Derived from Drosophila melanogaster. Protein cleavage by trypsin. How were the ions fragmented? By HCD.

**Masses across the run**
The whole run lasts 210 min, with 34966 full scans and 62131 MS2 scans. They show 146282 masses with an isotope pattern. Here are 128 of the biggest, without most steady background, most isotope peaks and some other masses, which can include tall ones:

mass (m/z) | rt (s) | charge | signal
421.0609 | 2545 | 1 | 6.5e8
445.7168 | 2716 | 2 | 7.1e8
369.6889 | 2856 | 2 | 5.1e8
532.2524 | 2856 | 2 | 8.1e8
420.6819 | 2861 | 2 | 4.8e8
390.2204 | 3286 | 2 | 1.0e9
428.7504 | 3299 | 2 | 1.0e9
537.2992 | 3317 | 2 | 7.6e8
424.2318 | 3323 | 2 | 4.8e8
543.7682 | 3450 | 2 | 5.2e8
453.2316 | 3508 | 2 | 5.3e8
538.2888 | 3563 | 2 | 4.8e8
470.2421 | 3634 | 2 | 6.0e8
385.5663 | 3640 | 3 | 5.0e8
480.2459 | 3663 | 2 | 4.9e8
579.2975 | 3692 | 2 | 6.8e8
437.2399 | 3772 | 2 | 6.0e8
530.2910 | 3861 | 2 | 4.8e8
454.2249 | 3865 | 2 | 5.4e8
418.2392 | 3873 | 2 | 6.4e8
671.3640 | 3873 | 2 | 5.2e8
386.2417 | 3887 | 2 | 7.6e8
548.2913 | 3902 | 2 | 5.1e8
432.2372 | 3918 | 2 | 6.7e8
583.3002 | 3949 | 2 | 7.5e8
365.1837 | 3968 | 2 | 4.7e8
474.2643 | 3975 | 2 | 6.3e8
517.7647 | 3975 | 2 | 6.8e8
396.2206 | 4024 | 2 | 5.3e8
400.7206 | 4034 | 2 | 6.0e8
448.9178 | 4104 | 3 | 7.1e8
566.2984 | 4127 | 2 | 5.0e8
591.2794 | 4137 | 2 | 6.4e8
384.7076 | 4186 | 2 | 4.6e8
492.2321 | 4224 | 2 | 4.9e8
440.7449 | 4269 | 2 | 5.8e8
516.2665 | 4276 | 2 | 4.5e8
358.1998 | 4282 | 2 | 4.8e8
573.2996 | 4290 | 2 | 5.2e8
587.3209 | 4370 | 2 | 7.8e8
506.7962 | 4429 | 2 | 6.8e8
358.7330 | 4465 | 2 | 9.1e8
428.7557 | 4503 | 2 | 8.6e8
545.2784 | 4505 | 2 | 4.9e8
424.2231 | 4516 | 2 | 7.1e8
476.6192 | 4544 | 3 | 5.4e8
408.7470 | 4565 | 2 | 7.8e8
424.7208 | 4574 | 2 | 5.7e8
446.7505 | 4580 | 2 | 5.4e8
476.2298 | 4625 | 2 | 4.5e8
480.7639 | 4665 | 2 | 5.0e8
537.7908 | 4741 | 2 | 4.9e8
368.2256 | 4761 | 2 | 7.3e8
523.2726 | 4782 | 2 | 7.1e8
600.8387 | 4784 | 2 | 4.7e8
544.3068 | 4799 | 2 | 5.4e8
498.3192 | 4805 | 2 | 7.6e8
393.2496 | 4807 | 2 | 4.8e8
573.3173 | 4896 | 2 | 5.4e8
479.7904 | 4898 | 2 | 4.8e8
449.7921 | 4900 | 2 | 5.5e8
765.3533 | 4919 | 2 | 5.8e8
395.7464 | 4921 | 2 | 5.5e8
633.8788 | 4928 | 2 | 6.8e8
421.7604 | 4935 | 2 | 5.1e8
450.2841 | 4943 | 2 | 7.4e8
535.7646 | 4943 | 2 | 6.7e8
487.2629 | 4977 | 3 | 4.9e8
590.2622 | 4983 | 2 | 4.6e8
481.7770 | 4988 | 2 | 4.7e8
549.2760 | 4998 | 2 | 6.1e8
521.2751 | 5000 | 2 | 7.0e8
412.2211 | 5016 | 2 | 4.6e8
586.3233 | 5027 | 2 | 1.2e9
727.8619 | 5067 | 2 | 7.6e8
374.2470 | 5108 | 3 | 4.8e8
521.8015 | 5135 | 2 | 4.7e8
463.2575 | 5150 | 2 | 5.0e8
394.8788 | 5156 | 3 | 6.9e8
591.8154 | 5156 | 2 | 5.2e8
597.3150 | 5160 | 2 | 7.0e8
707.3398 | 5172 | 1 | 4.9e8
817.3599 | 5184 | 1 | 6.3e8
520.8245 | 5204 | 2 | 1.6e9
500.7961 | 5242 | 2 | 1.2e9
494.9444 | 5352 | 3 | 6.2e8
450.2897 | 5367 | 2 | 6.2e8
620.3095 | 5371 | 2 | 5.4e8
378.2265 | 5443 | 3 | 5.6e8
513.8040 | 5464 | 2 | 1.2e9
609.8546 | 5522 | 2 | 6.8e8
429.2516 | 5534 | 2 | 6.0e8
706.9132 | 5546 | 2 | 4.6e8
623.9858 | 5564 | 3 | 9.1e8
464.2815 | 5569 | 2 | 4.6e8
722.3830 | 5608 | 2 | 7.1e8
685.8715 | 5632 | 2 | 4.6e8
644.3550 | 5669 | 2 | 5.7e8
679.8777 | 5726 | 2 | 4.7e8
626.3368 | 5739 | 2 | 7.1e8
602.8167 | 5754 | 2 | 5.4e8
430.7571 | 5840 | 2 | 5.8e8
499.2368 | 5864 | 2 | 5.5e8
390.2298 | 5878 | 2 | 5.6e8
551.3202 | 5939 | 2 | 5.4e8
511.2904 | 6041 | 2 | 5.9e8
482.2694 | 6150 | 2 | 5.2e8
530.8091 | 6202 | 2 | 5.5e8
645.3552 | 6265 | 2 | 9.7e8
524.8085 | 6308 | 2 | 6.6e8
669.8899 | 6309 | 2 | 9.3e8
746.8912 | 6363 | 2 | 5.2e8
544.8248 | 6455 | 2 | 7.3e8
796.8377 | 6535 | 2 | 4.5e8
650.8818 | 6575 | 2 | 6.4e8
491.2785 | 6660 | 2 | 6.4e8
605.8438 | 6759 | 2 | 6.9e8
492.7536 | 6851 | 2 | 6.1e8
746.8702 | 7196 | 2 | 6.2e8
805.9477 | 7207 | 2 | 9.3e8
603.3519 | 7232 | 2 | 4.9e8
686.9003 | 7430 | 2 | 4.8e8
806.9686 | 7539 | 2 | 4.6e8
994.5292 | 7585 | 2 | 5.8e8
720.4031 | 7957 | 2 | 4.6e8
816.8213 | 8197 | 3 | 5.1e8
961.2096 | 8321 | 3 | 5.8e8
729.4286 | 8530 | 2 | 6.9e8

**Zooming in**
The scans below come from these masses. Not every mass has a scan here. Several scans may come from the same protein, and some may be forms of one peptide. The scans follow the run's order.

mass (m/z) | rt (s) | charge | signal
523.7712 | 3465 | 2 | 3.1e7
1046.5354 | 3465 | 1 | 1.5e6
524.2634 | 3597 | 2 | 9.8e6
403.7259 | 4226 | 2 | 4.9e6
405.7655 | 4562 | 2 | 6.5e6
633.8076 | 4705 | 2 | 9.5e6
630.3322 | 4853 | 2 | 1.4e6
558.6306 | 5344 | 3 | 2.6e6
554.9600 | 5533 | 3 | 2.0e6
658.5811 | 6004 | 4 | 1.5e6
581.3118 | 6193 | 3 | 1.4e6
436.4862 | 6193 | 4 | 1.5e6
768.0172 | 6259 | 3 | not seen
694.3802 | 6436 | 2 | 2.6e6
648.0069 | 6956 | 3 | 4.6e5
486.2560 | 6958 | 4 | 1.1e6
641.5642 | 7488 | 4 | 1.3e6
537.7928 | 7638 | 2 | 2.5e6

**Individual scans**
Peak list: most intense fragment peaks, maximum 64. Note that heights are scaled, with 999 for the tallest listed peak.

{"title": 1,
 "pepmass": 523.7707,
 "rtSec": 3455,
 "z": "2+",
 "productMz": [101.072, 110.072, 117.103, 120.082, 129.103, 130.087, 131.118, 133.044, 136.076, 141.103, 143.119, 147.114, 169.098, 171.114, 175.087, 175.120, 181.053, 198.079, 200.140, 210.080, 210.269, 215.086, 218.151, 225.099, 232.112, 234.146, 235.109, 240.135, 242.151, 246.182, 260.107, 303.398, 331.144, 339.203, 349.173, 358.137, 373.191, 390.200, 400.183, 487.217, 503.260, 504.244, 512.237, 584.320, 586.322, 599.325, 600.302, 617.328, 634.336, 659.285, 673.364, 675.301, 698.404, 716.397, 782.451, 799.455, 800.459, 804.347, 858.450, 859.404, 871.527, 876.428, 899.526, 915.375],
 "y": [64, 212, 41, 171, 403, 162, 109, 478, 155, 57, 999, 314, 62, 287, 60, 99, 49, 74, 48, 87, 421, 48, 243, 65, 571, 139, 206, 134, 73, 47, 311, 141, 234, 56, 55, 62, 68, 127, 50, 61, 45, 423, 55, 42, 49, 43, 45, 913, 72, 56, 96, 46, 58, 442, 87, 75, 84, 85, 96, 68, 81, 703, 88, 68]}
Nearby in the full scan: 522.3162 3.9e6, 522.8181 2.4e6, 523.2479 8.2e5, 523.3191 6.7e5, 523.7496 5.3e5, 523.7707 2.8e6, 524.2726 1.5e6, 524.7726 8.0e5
Interpretation: AVC(cam)VINGDAK - 0.99
Annotated peaks: y1+ (147.114) | y2+ (218.151) | y4+ (390.200) | y5+ (504.244) | y6+ (617.328) | y7+ (716.397) | y8+ (876.428) | b2+ (171.114) | b3+ (331.144) | y1-H2O+ (129.103) | y1-NH3+ (130.087) | y2-H2O+ (200.140) | y5-NH3+ (487.217) | y6-NH3+ (600.302) | y8-NH3+ (859.404) | a2+ (143.119) | internal VC(cam)-CO (232.112) | internal VC(cam) (260.107) | internal NGDA (358.137) | internal C(cam)VI (373.191) | internal INGD (400.183) | imm. C(cam) (133.044)

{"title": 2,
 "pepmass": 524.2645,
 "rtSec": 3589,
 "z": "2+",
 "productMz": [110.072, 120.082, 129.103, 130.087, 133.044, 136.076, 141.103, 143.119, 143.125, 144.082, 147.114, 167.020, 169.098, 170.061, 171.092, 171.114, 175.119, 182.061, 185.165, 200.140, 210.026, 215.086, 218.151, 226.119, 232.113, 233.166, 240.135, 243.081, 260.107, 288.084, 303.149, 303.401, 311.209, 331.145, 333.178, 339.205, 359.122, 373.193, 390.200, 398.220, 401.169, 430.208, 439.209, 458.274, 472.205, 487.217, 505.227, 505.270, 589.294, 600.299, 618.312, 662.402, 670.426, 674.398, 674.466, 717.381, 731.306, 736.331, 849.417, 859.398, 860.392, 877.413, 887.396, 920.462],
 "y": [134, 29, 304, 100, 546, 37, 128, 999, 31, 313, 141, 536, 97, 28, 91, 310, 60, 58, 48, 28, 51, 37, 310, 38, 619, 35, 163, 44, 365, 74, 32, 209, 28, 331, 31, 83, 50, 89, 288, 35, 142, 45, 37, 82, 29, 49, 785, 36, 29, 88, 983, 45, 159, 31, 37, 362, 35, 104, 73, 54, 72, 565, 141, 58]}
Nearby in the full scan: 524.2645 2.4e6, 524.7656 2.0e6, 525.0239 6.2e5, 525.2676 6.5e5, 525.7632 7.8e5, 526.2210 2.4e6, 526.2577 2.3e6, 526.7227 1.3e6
Compared with scan 1, this peptide measures about 0.99 Da heavier. Shared peaks include scan 1's b2+, b3+, y1+, y2+ and y4+. Moved by the same mass: scan 1's y5+ to 505.227, y6+ to 618.312, y7+ to 717.381, y8+ to 877.413.
Interpretation: AVC(cam)VIN(deam)GDAK - 0.99
Annotated peaks: y1+ (147.114) | y2+ (218.151) | y3+ (333.178) | y4+ (390.200) | y5+ (505.227) | y6+ (618.312) | y7+ (717.381) | y8+ (877.413) | y8++ (439.209) | b2+ (171.114) | b3+ (331.145) | y1-H2O+ (129.103) | y1-NH3+ (130.087) | y2-H2O+ (200.140) | y5-H2O+ (487.217) | y6-H2O+ (600.299) | y8-H2O+ (859.398) | y8-NH3+ (860.392) | a2+ (143.119) | a3+ (303.149) | internal VC(cam)-CO (232.113) | internal VC(cam) (260.107) | internal N(deam)GD (288.084) | internal N(deam)GDA (359.122) | internal C(cam)VI (373.193) | internal IN(deam)GD (401.169) | imm. C(cam) (133.044)

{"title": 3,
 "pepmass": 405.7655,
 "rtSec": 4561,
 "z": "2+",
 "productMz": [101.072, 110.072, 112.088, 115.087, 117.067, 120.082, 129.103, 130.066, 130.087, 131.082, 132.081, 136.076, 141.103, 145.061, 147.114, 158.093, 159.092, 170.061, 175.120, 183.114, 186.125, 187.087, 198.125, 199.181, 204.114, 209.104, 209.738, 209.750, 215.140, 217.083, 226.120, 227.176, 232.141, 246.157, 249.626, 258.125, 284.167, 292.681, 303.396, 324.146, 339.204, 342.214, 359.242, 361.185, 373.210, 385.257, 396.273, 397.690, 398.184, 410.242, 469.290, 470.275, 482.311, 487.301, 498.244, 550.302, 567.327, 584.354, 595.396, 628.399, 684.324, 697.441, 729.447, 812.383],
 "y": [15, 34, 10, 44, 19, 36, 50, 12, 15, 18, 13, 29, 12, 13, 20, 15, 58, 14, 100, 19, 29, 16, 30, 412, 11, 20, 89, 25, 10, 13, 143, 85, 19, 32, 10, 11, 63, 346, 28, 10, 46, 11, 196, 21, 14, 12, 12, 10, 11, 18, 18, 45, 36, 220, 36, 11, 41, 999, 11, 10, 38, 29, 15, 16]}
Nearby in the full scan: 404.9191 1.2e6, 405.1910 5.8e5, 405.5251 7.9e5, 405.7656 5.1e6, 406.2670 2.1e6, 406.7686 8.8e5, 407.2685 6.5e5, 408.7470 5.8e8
Interpretation: ILPQIAR - 0.98
Annotated peaks: y1+ (175.120) | y2+ (246.157) | y3+ (359.242) | y4+ (487.301) | y5+ (584.354) | y5++ (292.681) | y6+ (697.441) | b2+ (227.176) | y1-NH3+ (158.093) | y3-NH3+ (342.214) | y4-H2O+ (469.290) | y4-NH3+ (470.275) | y5-NH3+ (567.327) | y5-NH3++ (284.167) | a2+ (199.181) | internal PQ-CO (198.125) | internal PQ (226.120) | internal LPQ (339.204) | internal PQIA (410.242) | imm. Q (101.072) | imm. R-NH3 (112.088)

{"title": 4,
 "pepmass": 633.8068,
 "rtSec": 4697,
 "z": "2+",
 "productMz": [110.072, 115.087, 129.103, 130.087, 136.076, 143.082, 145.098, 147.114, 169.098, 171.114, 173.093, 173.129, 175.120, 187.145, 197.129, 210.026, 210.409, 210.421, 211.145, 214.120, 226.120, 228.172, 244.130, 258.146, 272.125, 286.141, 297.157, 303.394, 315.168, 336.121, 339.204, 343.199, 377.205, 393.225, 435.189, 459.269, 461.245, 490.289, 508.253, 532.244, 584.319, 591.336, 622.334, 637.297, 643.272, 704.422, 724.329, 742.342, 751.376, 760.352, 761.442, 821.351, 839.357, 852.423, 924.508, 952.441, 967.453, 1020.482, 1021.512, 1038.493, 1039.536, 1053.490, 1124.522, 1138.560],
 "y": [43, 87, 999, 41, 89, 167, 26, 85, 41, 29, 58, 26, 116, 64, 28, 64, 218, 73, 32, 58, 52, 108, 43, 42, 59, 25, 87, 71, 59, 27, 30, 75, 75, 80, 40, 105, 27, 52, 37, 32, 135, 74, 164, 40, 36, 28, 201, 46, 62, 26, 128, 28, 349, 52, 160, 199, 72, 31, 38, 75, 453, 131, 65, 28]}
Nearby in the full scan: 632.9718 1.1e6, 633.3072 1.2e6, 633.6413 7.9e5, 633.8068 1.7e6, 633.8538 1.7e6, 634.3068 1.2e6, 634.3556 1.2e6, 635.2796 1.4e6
Interpretation: AAATLDSEDFAR - 0.99
Annotated peaks: y1+ (175.120) | y3+ (393.225) | y4+ (508.253) | y5+ (637.297) | y6+ (724.329) | y7+ (839.357) | y8+ (952.441) | y9+ (1053.490) | y10+ (1124.522) | b2+ (143.082) | b3+ (214.120) | b4+ (315.168) | y7-H2O+ (821.351) | b4-H2O+ (297.157) | a2+ (115.087) | internal AAT-H2O (226.120) | internal AAT (244.130)
Probable second peptide in the scan: VKDYGLTLTEK/2 at m/z 633.85, with y1+ (147.114) | b2+ (228.172) | b3+ (343.199) | y3+ (377.205) | y4+ (490.289) | y5+ (591.336) | y6+ (704.422) | y7+ (761.442) | y8+ (924.508) | y9+ (1039.536)

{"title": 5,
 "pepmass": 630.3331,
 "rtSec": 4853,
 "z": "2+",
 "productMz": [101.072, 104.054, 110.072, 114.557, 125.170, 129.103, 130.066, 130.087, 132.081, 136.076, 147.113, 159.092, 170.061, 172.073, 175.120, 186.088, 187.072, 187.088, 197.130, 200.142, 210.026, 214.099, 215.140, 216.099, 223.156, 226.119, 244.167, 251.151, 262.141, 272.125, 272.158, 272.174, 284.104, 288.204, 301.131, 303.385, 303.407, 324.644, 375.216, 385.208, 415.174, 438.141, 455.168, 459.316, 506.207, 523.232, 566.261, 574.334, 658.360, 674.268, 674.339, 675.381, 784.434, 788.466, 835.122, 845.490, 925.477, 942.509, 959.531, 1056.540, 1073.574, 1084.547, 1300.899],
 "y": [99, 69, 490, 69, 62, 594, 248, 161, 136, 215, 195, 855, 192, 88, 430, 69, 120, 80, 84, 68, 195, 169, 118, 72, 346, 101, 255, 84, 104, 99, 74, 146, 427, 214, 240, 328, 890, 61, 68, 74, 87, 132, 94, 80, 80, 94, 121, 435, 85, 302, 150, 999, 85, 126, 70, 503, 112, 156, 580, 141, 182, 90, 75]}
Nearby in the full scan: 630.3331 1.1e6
Interpretation: WNNGITGTQLR - 0.99
Annotated peaks: y1+ (175.120) | y2+ (288.204) | y5+ (574.334) | y6+ (675.381) | y7+ (788.466) | y8+ (845.490) | y9+ (959.531) | y10+ (1073.574) | b2+ (301.131) | b3+ (415.174) | y6-NH3+ (658.360) | y9-NH3+ (942.509) | y10-NH3+ (1056.540) | b2-NH3+ (284.104) | b4-NH3+ (455.168) | internal NG (172.073) | internal IT-H2O (197.130) | internal IT (215.140) | imm. Q (101.072) | imm. W (159.092)

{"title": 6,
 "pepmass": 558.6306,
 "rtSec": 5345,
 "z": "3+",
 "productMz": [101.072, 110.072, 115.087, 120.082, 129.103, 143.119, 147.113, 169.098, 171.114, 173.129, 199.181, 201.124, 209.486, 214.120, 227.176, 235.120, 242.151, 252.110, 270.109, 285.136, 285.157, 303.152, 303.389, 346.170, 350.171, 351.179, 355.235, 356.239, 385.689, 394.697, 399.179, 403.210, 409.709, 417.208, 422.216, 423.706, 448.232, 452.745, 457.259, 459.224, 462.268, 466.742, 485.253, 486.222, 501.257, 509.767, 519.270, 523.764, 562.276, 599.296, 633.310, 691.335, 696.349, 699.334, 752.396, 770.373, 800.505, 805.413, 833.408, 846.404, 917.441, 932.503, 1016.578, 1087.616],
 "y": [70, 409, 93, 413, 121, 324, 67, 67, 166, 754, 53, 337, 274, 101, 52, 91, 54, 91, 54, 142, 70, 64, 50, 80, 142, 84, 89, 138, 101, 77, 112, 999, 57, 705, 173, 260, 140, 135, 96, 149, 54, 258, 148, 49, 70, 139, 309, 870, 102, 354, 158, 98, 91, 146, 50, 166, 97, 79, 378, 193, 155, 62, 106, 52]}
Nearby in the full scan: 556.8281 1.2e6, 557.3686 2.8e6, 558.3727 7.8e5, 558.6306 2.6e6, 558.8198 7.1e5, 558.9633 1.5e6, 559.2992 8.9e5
Interpretation: AVATDEASEGVDLLRK - 0.90
Annotated peaks: y1+ (147.113) | y7+ (800.505) | y9+ (1016.578) | y10+ (1087.616) | y14++ (752.396) | b2+ (171.114) | b3+ (242.151) | y1-H2O+ (129.103) | a2+ (143.119)

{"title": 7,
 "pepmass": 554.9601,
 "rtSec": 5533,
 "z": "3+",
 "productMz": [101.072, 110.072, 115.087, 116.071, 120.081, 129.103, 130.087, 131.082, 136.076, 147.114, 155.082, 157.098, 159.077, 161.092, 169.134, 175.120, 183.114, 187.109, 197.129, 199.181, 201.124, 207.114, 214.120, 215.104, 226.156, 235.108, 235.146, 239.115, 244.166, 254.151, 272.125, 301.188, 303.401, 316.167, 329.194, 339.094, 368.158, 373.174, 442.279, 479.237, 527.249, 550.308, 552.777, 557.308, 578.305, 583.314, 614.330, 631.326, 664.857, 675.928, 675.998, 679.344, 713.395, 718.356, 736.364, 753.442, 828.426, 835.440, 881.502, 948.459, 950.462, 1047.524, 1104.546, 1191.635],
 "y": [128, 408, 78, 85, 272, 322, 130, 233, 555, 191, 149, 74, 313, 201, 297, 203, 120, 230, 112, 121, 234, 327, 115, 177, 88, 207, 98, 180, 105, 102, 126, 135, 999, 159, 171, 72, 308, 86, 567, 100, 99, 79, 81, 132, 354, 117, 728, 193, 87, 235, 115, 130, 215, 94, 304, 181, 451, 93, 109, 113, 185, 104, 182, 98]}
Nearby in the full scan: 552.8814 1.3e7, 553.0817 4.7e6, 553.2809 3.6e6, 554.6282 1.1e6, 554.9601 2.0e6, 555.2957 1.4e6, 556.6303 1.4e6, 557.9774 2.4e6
Interpretation: THEPLTGVDVGDIGPR - 0.90
Annotated peaks: y1+ (175.120) | y3+ (329.194) | y4+ (442.279) | y5+ (557.308) | y6+ (614.330) | y7+ (713.395) | y8+ (828.426) | b2+ (239.115) | b3+ (368.158) | b6+ (679.344) | b7+ (736.364) | b8+ (835.440) | b9+ (950.462) | b7-H2O+ (718.356) | internal GVD (272.125) | internal TGVD (373.174) | internal PLTGVD (583.314) | imm. H (110.072)

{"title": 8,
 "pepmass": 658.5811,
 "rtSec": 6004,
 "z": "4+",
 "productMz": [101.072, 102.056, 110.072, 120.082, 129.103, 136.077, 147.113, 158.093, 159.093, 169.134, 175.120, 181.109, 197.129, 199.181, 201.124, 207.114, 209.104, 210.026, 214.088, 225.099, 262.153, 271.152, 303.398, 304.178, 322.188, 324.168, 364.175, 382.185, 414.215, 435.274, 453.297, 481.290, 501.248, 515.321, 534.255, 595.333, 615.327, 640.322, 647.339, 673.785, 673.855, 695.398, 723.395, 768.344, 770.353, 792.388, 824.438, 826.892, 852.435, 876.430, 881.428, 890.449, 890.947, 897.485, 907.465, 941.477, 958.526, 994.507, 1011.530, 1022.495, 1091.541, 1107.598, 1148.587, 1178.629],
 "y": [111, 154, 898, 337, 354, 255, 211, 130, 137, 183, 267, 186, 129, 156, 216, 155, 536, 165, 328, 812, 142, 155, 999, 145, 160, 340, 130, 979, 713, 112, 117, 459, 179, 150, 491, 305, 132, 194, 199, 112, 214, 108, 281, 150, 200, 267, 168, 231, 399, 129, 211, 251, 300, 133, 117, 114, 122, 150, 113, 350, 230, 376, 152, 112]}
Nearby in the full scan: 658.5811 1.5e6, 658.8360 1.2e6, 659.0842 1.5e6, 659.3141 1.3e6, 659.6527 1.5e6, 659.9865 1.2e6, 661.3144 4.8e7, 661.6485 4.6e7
Interpretation: RNPINQEPVNSSFHNHLLPMMR - 0.90
Annotated peaks: y1+ (175.120) | y4+ (534.255) | y5+ (647.339) | y7+ (897.485) | y8+ (1011.530) | y9+ (1148.587) | y13++ (792.388) | y15++ (890.449) | b2+ (271.152) | b4+ (481.290) | b5+ (595.333) | b6+ (723.395) | b7+ (852.435) | y1-NH3+ (158.093) | y8-NH3+ (994.507) | a4+ (453.297) | a6+ (695.398) | a7+ (824.438) | imm. Q (101.072) | imm. E (102.056) | imm. H (110.072) | imm. F (120.082) | y15++ iso1 (890.947)

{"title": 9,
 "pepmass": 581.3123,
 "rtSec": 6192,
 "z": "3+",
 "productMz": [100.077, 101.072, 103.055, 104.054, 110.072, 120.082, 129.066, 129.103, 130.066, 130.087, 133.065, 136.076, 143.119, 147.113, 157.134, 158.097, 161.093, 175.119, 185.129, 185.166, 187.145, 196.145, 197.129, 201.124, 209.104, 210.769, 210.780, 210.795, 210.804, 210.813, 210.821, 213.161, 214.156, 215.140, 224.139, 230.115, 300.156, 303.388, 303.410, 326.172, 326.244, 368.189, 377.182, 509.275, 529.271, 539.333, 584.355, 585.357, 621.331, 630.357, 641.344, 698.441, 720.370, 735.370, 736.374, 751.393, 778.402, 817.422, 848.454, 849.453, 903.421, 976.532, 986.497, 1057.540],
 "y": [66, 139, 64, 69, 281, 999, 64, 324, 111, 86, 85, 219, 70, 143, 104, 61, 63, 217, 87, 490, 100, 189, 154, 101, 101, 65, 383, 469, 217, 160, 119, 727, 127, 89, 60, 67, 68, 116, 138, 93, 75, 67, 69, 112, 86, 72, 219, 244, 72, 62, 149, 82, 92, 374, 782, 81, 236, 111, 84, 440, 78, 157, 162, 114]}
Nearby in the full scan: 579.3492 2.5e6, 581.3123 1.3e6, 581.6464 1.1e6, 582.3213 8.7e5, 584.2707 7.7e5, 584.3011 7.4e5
Interpretation: QLTSAAIAHAHAFFTR - 0.90
Annotated peaks: y1+ (175.119) | y5+ (641.344) | y6+ (778.402) | y8+ (986.497) | y9+ (1057.540) | y9++ (529.271) | y11++ (621.331) | b2-H2O+ (224.139) | b3-NH3+ (326.172) | a1+ (101.072) | a2+ (214.156) | internal SAA (230.115) | imm. H (110.072) | imm. F (120.082)

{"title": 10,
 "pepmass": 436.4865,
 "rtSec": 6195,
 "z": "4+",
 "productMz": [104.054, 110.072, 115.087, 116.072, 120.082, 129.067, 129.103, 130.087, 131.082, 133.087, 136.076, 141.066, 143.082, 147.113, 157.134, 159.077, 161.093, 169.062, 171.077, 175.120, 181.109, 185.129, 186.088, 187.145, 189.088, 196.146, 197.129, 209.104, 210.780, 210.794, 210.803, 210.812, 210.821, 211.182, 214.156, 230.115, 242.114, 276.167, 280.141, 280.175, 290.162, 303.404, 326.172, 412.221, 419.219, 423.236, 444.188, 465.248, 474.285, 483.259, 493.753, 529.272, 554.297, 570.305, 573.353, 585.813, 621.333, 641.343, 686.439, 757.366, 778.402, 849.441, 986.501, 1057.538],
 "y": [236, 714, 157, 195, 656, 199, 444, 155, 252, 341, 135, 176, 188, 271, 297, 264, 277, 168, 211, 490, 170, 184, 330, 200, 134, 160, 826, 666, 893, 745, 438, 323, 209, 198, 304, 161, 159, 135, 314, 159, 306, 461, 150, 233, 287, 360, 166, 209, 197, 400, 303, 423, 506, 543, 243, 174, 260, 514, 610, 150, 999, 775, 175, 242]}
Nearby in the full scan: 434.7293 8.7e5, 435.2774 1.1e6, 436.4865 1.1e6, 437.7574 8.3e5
Interpretation: QLTSAAIAHAHAFFTR isolated at M+1 - 0.99
Annotated peaks: y1+ (175.120) | y2+ (276.167) | y3+ (423.236) | y4+ (570.305) | y5+ (641.343) | y6+ (778.402) | y7+ (849.441) | y8+ (986.501) | y8++ (493.753) | y9+ (1057.538) | y9++ (529.272) | y10++ (585.813) | y11++ (621.333) | b3-NH3+ (326.172) | b4-H2O+ (412.221) | b5-H2O+ (483.259) | b6-H2O+ (554.297) | a2+ (214.156) | internal SAA (230.115) | internal AHA (280.141) | imm. H (110.072) | imm. F (120.082)

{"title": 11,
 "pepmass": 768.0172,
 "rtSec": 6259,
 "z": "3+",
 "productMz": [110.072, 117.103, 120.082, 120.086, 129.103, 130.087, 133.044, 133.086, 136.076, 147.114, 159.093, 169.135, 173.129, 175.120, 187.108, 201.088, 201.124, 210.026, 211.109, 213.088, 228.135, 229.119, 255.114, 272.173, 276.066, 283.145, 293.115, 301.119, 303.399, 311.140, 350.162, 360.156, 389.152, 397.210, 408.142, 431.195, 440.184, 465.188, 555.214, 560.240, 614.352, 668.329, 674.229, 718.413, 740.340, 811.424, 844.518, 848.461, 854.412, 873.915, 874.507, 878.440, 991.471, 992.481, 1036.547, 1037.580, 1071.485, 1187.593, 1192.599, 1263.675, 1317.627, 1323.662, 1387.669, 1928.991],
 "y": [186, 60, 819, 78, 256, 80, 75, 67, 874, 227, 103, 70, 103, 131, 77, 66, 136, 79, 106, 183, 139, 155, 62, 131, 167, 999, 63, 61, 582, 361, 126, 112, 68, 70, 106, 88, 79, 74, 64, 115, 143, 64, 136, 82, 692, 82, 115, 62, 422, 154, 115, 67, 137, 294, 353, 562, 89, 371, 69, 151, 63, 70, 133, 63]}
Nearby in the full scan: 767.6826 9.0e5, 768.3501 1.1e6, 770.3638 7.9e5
Interpretation: FYEDPDFAEPVHPSC(cam)LSYK isolated at M+1 - 0.99
Annotated peaks: y1+ (147.114) | y3+ (397.210) | y7+ (854.412) | y8+ (991.471) | y10+ (1187.593) | y12+ (1387.669) | y15++ (873.915) | b2+ (311.140) | b3+ (440.184) | b4+ (555.214) | y1-H2O+ (129.103) | y1-NH3+ (130.087) | a2+ (283.145) | internal LS-CO (173.129) | internal AE (201.088) | internal LS (201.124) | internal DP (213.088) | internal YE (293.115) | internal PDF (360.156) | internal YED (408.142) | internal PDFA (431.195) | internal PDFAE (560.240) | imm. H (110.072) | imm. F (120.082) | imm. C(cam) (133.044) | imm. Y (136.076) | y8+ iso1 (992.481)

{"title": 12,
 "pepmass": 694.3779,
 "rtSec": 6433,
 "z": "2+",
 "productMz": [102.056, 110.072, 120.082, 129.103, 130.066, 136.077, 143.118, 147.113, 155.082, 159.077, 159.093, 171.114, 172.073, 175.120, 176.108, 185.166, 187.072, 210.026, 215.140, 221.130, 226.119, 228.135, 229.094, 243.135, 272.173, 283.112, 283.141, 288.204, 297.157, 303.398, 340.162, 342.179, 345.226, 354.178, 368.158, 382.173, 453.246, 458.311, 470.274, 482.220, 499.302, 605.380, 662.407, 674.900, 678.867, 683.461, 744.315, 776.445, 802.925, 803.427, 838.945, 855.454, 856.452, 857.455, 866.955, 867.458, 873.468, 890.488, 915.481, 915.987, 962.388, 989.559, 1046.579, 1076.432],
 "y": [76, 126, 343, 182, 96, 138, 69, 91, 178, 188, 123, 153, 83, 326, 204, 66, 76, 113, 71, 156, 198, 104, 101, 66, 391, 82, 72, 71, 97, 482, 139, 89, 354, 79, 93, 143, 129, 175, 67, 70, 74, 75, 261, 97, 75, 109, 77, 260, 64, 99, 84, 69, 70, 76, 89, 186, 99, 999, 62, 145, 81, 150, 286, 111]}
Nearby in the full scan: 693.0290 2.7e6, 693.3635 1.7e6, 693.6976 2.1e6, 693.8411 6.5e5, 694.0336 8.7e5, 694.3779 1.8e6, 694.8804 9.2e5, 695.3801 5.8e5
Interpretation: LGGNGVNNGFLGLR - 0.99
Annotated peaks: y1+ (175.120) | y2+ (288.204) | y3+ (345.226) | y4+ (458.311) | y5+ (605.380) | y6+ (662.407) | y7+ (776.445) | y8+ (890.488) | y9+ (989.559) | y10+ (1046.579) | b2+ (171.114) | b3+ (228.135) | b4+ (342.179) | y8-NH3+ (873.468) | b5-NH3+ (382.173) | a2+ (143.118) | internal GN (172.073) | internal NN (229.094) | imm. F (120.082)

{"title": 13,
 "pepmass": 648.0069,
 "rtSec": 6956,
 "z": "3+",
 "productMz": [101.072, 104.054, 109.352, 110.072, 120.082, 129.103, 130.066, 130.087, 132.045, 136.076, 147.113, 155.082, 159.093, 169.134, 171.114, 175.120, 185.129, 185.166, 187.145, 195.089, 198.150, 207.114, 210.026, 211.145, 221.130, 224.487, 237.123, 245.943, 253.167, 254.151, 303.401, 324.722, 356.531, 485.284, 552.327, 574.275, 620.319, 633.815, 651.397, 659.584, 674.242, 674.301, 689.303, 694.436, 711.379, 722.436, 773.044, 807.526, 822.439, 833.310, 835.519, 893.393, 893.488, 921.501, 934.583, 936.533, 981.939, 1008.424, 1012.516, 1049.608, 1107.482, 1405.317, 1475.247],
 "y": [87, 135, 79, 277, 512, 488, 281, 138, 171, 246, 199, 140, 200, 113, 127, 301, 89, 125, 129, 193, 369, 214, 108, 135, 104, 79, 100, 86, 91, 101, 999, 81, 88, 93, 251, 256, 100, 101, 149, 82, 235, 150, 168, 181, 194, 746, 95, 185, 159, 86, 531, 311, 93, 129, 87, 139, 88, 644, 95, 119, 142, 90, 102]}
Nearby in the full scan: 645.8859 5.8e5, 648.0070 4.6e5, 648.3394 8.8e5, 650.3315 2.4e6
Interpretation: LRPNAVALVDGFDFHDR - 0.99
Annotated peaks: y1+ (175.120) | y4+ (574.275) | y5+ (689.303) | y7+ (893.393) | y8+ (1008.424) | y9+ (1107.482) | b5+ (552.327) | b6+ (651.397) | b7+ (722.436) | b8+ (835.519) | b9+ (934.583) | b10+ (1049.608) | b2-NH3+ (253.167) | a7+ (694.436) | a8+ (807.526) | imm. H (110.072) | imm. F (120.082)

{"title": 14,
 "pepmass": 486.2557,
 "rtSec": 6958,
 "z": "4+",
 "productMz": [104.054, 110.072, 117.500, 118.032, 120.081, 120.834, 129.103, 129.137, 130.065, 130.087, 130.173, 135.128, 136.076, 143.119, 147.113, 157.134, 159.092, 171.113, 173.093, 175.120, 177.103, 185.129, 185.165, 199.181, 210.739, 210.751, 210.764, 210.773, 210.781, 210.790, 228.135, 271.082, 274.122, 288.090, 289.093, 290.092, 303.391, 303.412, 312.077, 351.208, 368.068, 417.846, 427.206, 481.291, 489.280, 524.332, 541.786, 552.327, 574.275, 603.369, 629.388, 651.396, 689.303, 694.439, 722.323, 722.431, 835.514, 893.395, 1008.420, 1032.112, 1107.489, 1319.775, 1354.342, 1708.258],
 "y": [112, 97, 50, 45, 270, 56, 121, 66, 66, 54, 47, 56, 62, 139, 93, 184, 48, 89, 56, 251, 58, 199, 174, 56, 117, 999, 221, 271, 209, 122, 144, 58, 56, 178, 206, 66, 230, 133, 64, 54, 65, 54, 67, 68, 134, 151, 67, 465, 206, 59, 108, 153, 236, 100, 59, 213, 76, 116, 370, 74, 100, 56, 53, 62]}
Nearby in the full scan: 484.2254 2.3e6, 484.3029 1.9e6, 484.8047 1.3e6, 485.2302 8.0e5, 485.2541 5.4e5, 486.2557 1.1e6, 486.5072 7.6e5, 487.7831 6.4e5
Same neutral mass as scan 13, in a different charge state and at about the same time. The peaks in common include scan 13's b7+, b8+, y1+, y4+, y5+, y7+, y8+ and y9+.
Interpretation: LRPNAVALVDGFDFHDR - 0.99
Annotated peaks: y1+ (175.120) | y3+ (427.206) | y4+ (574.275) | y5+ (689.303) | y7+ (893.395) | y8+ (1008.420) | y9+ (1107.489) | b4+ (481.291) | b5+ (552.327) | b6+ (651.396) | b7+ (722.431) | b8+ (835.514) | a5+ (524.332) | a7+ (694.439) | imm. H (110.072) | imm. F (120.081)

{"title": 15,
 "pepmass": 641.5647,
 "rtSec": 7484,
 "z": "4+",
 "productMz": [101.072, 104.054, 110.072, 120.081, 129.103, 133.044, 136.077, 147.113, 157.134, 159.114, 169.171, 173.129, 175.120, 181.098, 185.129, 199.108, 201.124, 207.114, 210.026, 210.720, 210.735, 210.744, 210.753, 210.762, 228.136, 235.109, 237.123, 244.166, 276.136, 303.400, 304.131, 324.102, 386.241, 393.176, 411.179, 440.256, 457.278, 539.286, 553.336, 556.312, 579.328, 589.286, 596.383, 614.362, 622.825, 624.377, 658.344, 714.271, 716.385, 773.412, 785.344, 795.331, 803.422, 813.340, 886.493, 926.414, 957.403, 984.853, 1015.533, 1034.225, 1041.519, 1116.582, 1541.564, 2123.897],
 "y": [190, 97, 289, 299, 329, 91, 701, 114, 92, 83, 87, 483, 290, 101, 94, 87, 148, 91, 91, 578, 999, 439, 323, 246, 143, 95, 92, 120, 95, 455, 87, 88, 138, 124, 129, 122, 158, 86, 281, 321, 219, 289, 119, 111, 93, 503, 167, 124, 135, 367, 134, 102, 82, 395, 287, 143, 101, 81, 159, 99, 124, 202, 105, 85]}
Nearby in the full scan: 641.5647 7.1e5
Interpretation: SWHMDGVLGTYAQTELGHGTFVR isolated at M+1 - 0.99
Annotated peaks: y1+ (175.120) | y5+ (579.328) | y6+ (716.385) | y7+ (773.412) | y8+ (886.493) | y9+ (1015.533) | y10+ (1116.582) | y11++ (622.825) | y12++ (658.344) | b3+ (411.179) | b6+ (714.271) | b7+ (813.340) | b8+ (926.414) | b7-H2O+ (795.331) | a7+ (785.344) | internal GTYA (393.176) | imm. Q (101.072) | imm. M (104.054) | imm. H (110.072) | imm. F (120.081) | imm. Y (136.077)

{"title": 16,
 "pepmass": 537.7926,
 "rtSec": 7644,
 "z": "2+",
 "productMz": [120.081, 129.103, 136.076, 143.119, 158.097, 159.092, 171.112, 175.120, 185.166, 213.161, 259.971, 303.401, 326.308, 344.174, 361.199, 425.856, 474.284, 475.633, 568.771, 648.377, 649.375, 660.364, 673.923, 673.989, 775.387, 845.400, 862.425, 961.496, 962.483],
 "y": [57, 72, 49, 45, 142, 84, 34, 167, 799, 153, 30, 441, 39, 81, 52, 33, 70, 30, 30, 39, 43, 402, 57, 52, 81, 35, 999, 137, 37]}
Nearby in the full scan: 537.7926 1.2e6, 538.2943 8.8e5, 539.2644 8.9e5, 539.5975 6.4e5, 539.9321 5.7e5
Interpretation: LVSDWLWR - 0.99
Annotated peaks: y1+ (175.120) | y2+ (361.199) | y3+ (474.284) | y4+ (660.364) | y5+ (775.387) | y6+ (862.425) | y7+ (961.496) | b2+ (213.161) | y2-NH3+ (344.174) | y6-NH3+ (845.400) | a2+ (185.166) | imm. W (159.092)

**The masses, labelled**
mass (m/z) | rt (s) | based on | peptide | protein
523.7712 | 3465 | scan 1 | AVC(cam)VINGDAK | Sod1
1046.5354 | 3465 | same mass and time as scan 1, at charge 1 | AVC(cam)VINGDAK | Sod1
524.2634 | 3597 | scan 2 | AVC(cam)VIN(deam)GDAK | Sod1
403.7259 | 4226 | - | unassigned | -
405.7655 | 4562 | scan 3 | ILPQIAR | Acyl-coenzyme A oxidase (Q9W3U0)
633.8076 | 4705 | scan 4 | AAATLDSEDFAR | Acyl-coenzyme A oxidase (Q9W3U0)
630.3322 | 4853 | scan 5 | WNNGITGTQLR | Acyl-coenzyme A oxidase (Q9W3U0)
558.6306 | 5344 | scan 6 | AVATDEASEGVDLLRK | Acyl-coenzyme A oxidase (Q9W3U0)
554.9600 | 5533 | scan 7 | THEPLTGVDVGDIGPR | Acyl-coenzyme A oxidase (Q9W3U0)
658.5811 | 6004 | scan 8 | RNPINQEPVNSSFHNHLLPMMR | Acyl-coenzyme A oxidase (Q9W3U0)
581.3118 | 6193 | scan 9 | QLTSAAIAHAHAFFTR | Acyl-coenzyme A oxidase (Q9W3U0)
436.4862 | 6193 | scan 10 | QLTSAAIAHAHAFFTR isolated at M+1 | Acyl-coenzyme A oxidase (Q9W3U0)
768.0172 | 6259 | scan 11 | FYEDPDFAEPVHPSC(cam)LSYK isolated at M+1 | Acyl-coenzyme A oxidase (Q9W3U0)
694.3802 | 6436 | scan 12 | LGGNGVNNGFLGLR | Acyl-coenzyme A oxidase (Q9W3U0)
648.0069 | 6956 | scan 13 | LRPNAVALVDGFDFHDR | Acyl-coenzyme A oxidase (Q9W3U0)
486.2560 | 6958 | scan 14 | LRPNAVALVDGFDFHDR | Acyl-coenzyme A oxidase (Q9W3U0)
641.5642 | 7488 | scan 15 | SWHMDGVLGTYAQTELGHGTFVR isolated at M+1 | Acyl-coenzyme A oxidase (Q9W3U0)
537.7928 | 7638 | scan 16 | LVSDWLWR | Acyl-coenzyme A oxidase (Q9W3U0)

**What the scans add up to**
- Scans 3, 4, 5, 6, 7, 8, 9, 10, 11, 12, 13, 14, 15 and 16: 12 peptides of Acyl-coenzyme A oxidase (Dmel\CG4586, Q9W3U0). These scans cover residues 12-23, 42-60, 144-166, 232-261, 349-355, 361-368, 400-415, 531-546, 591-601, 614-630 and 653-674 of its 677 residues.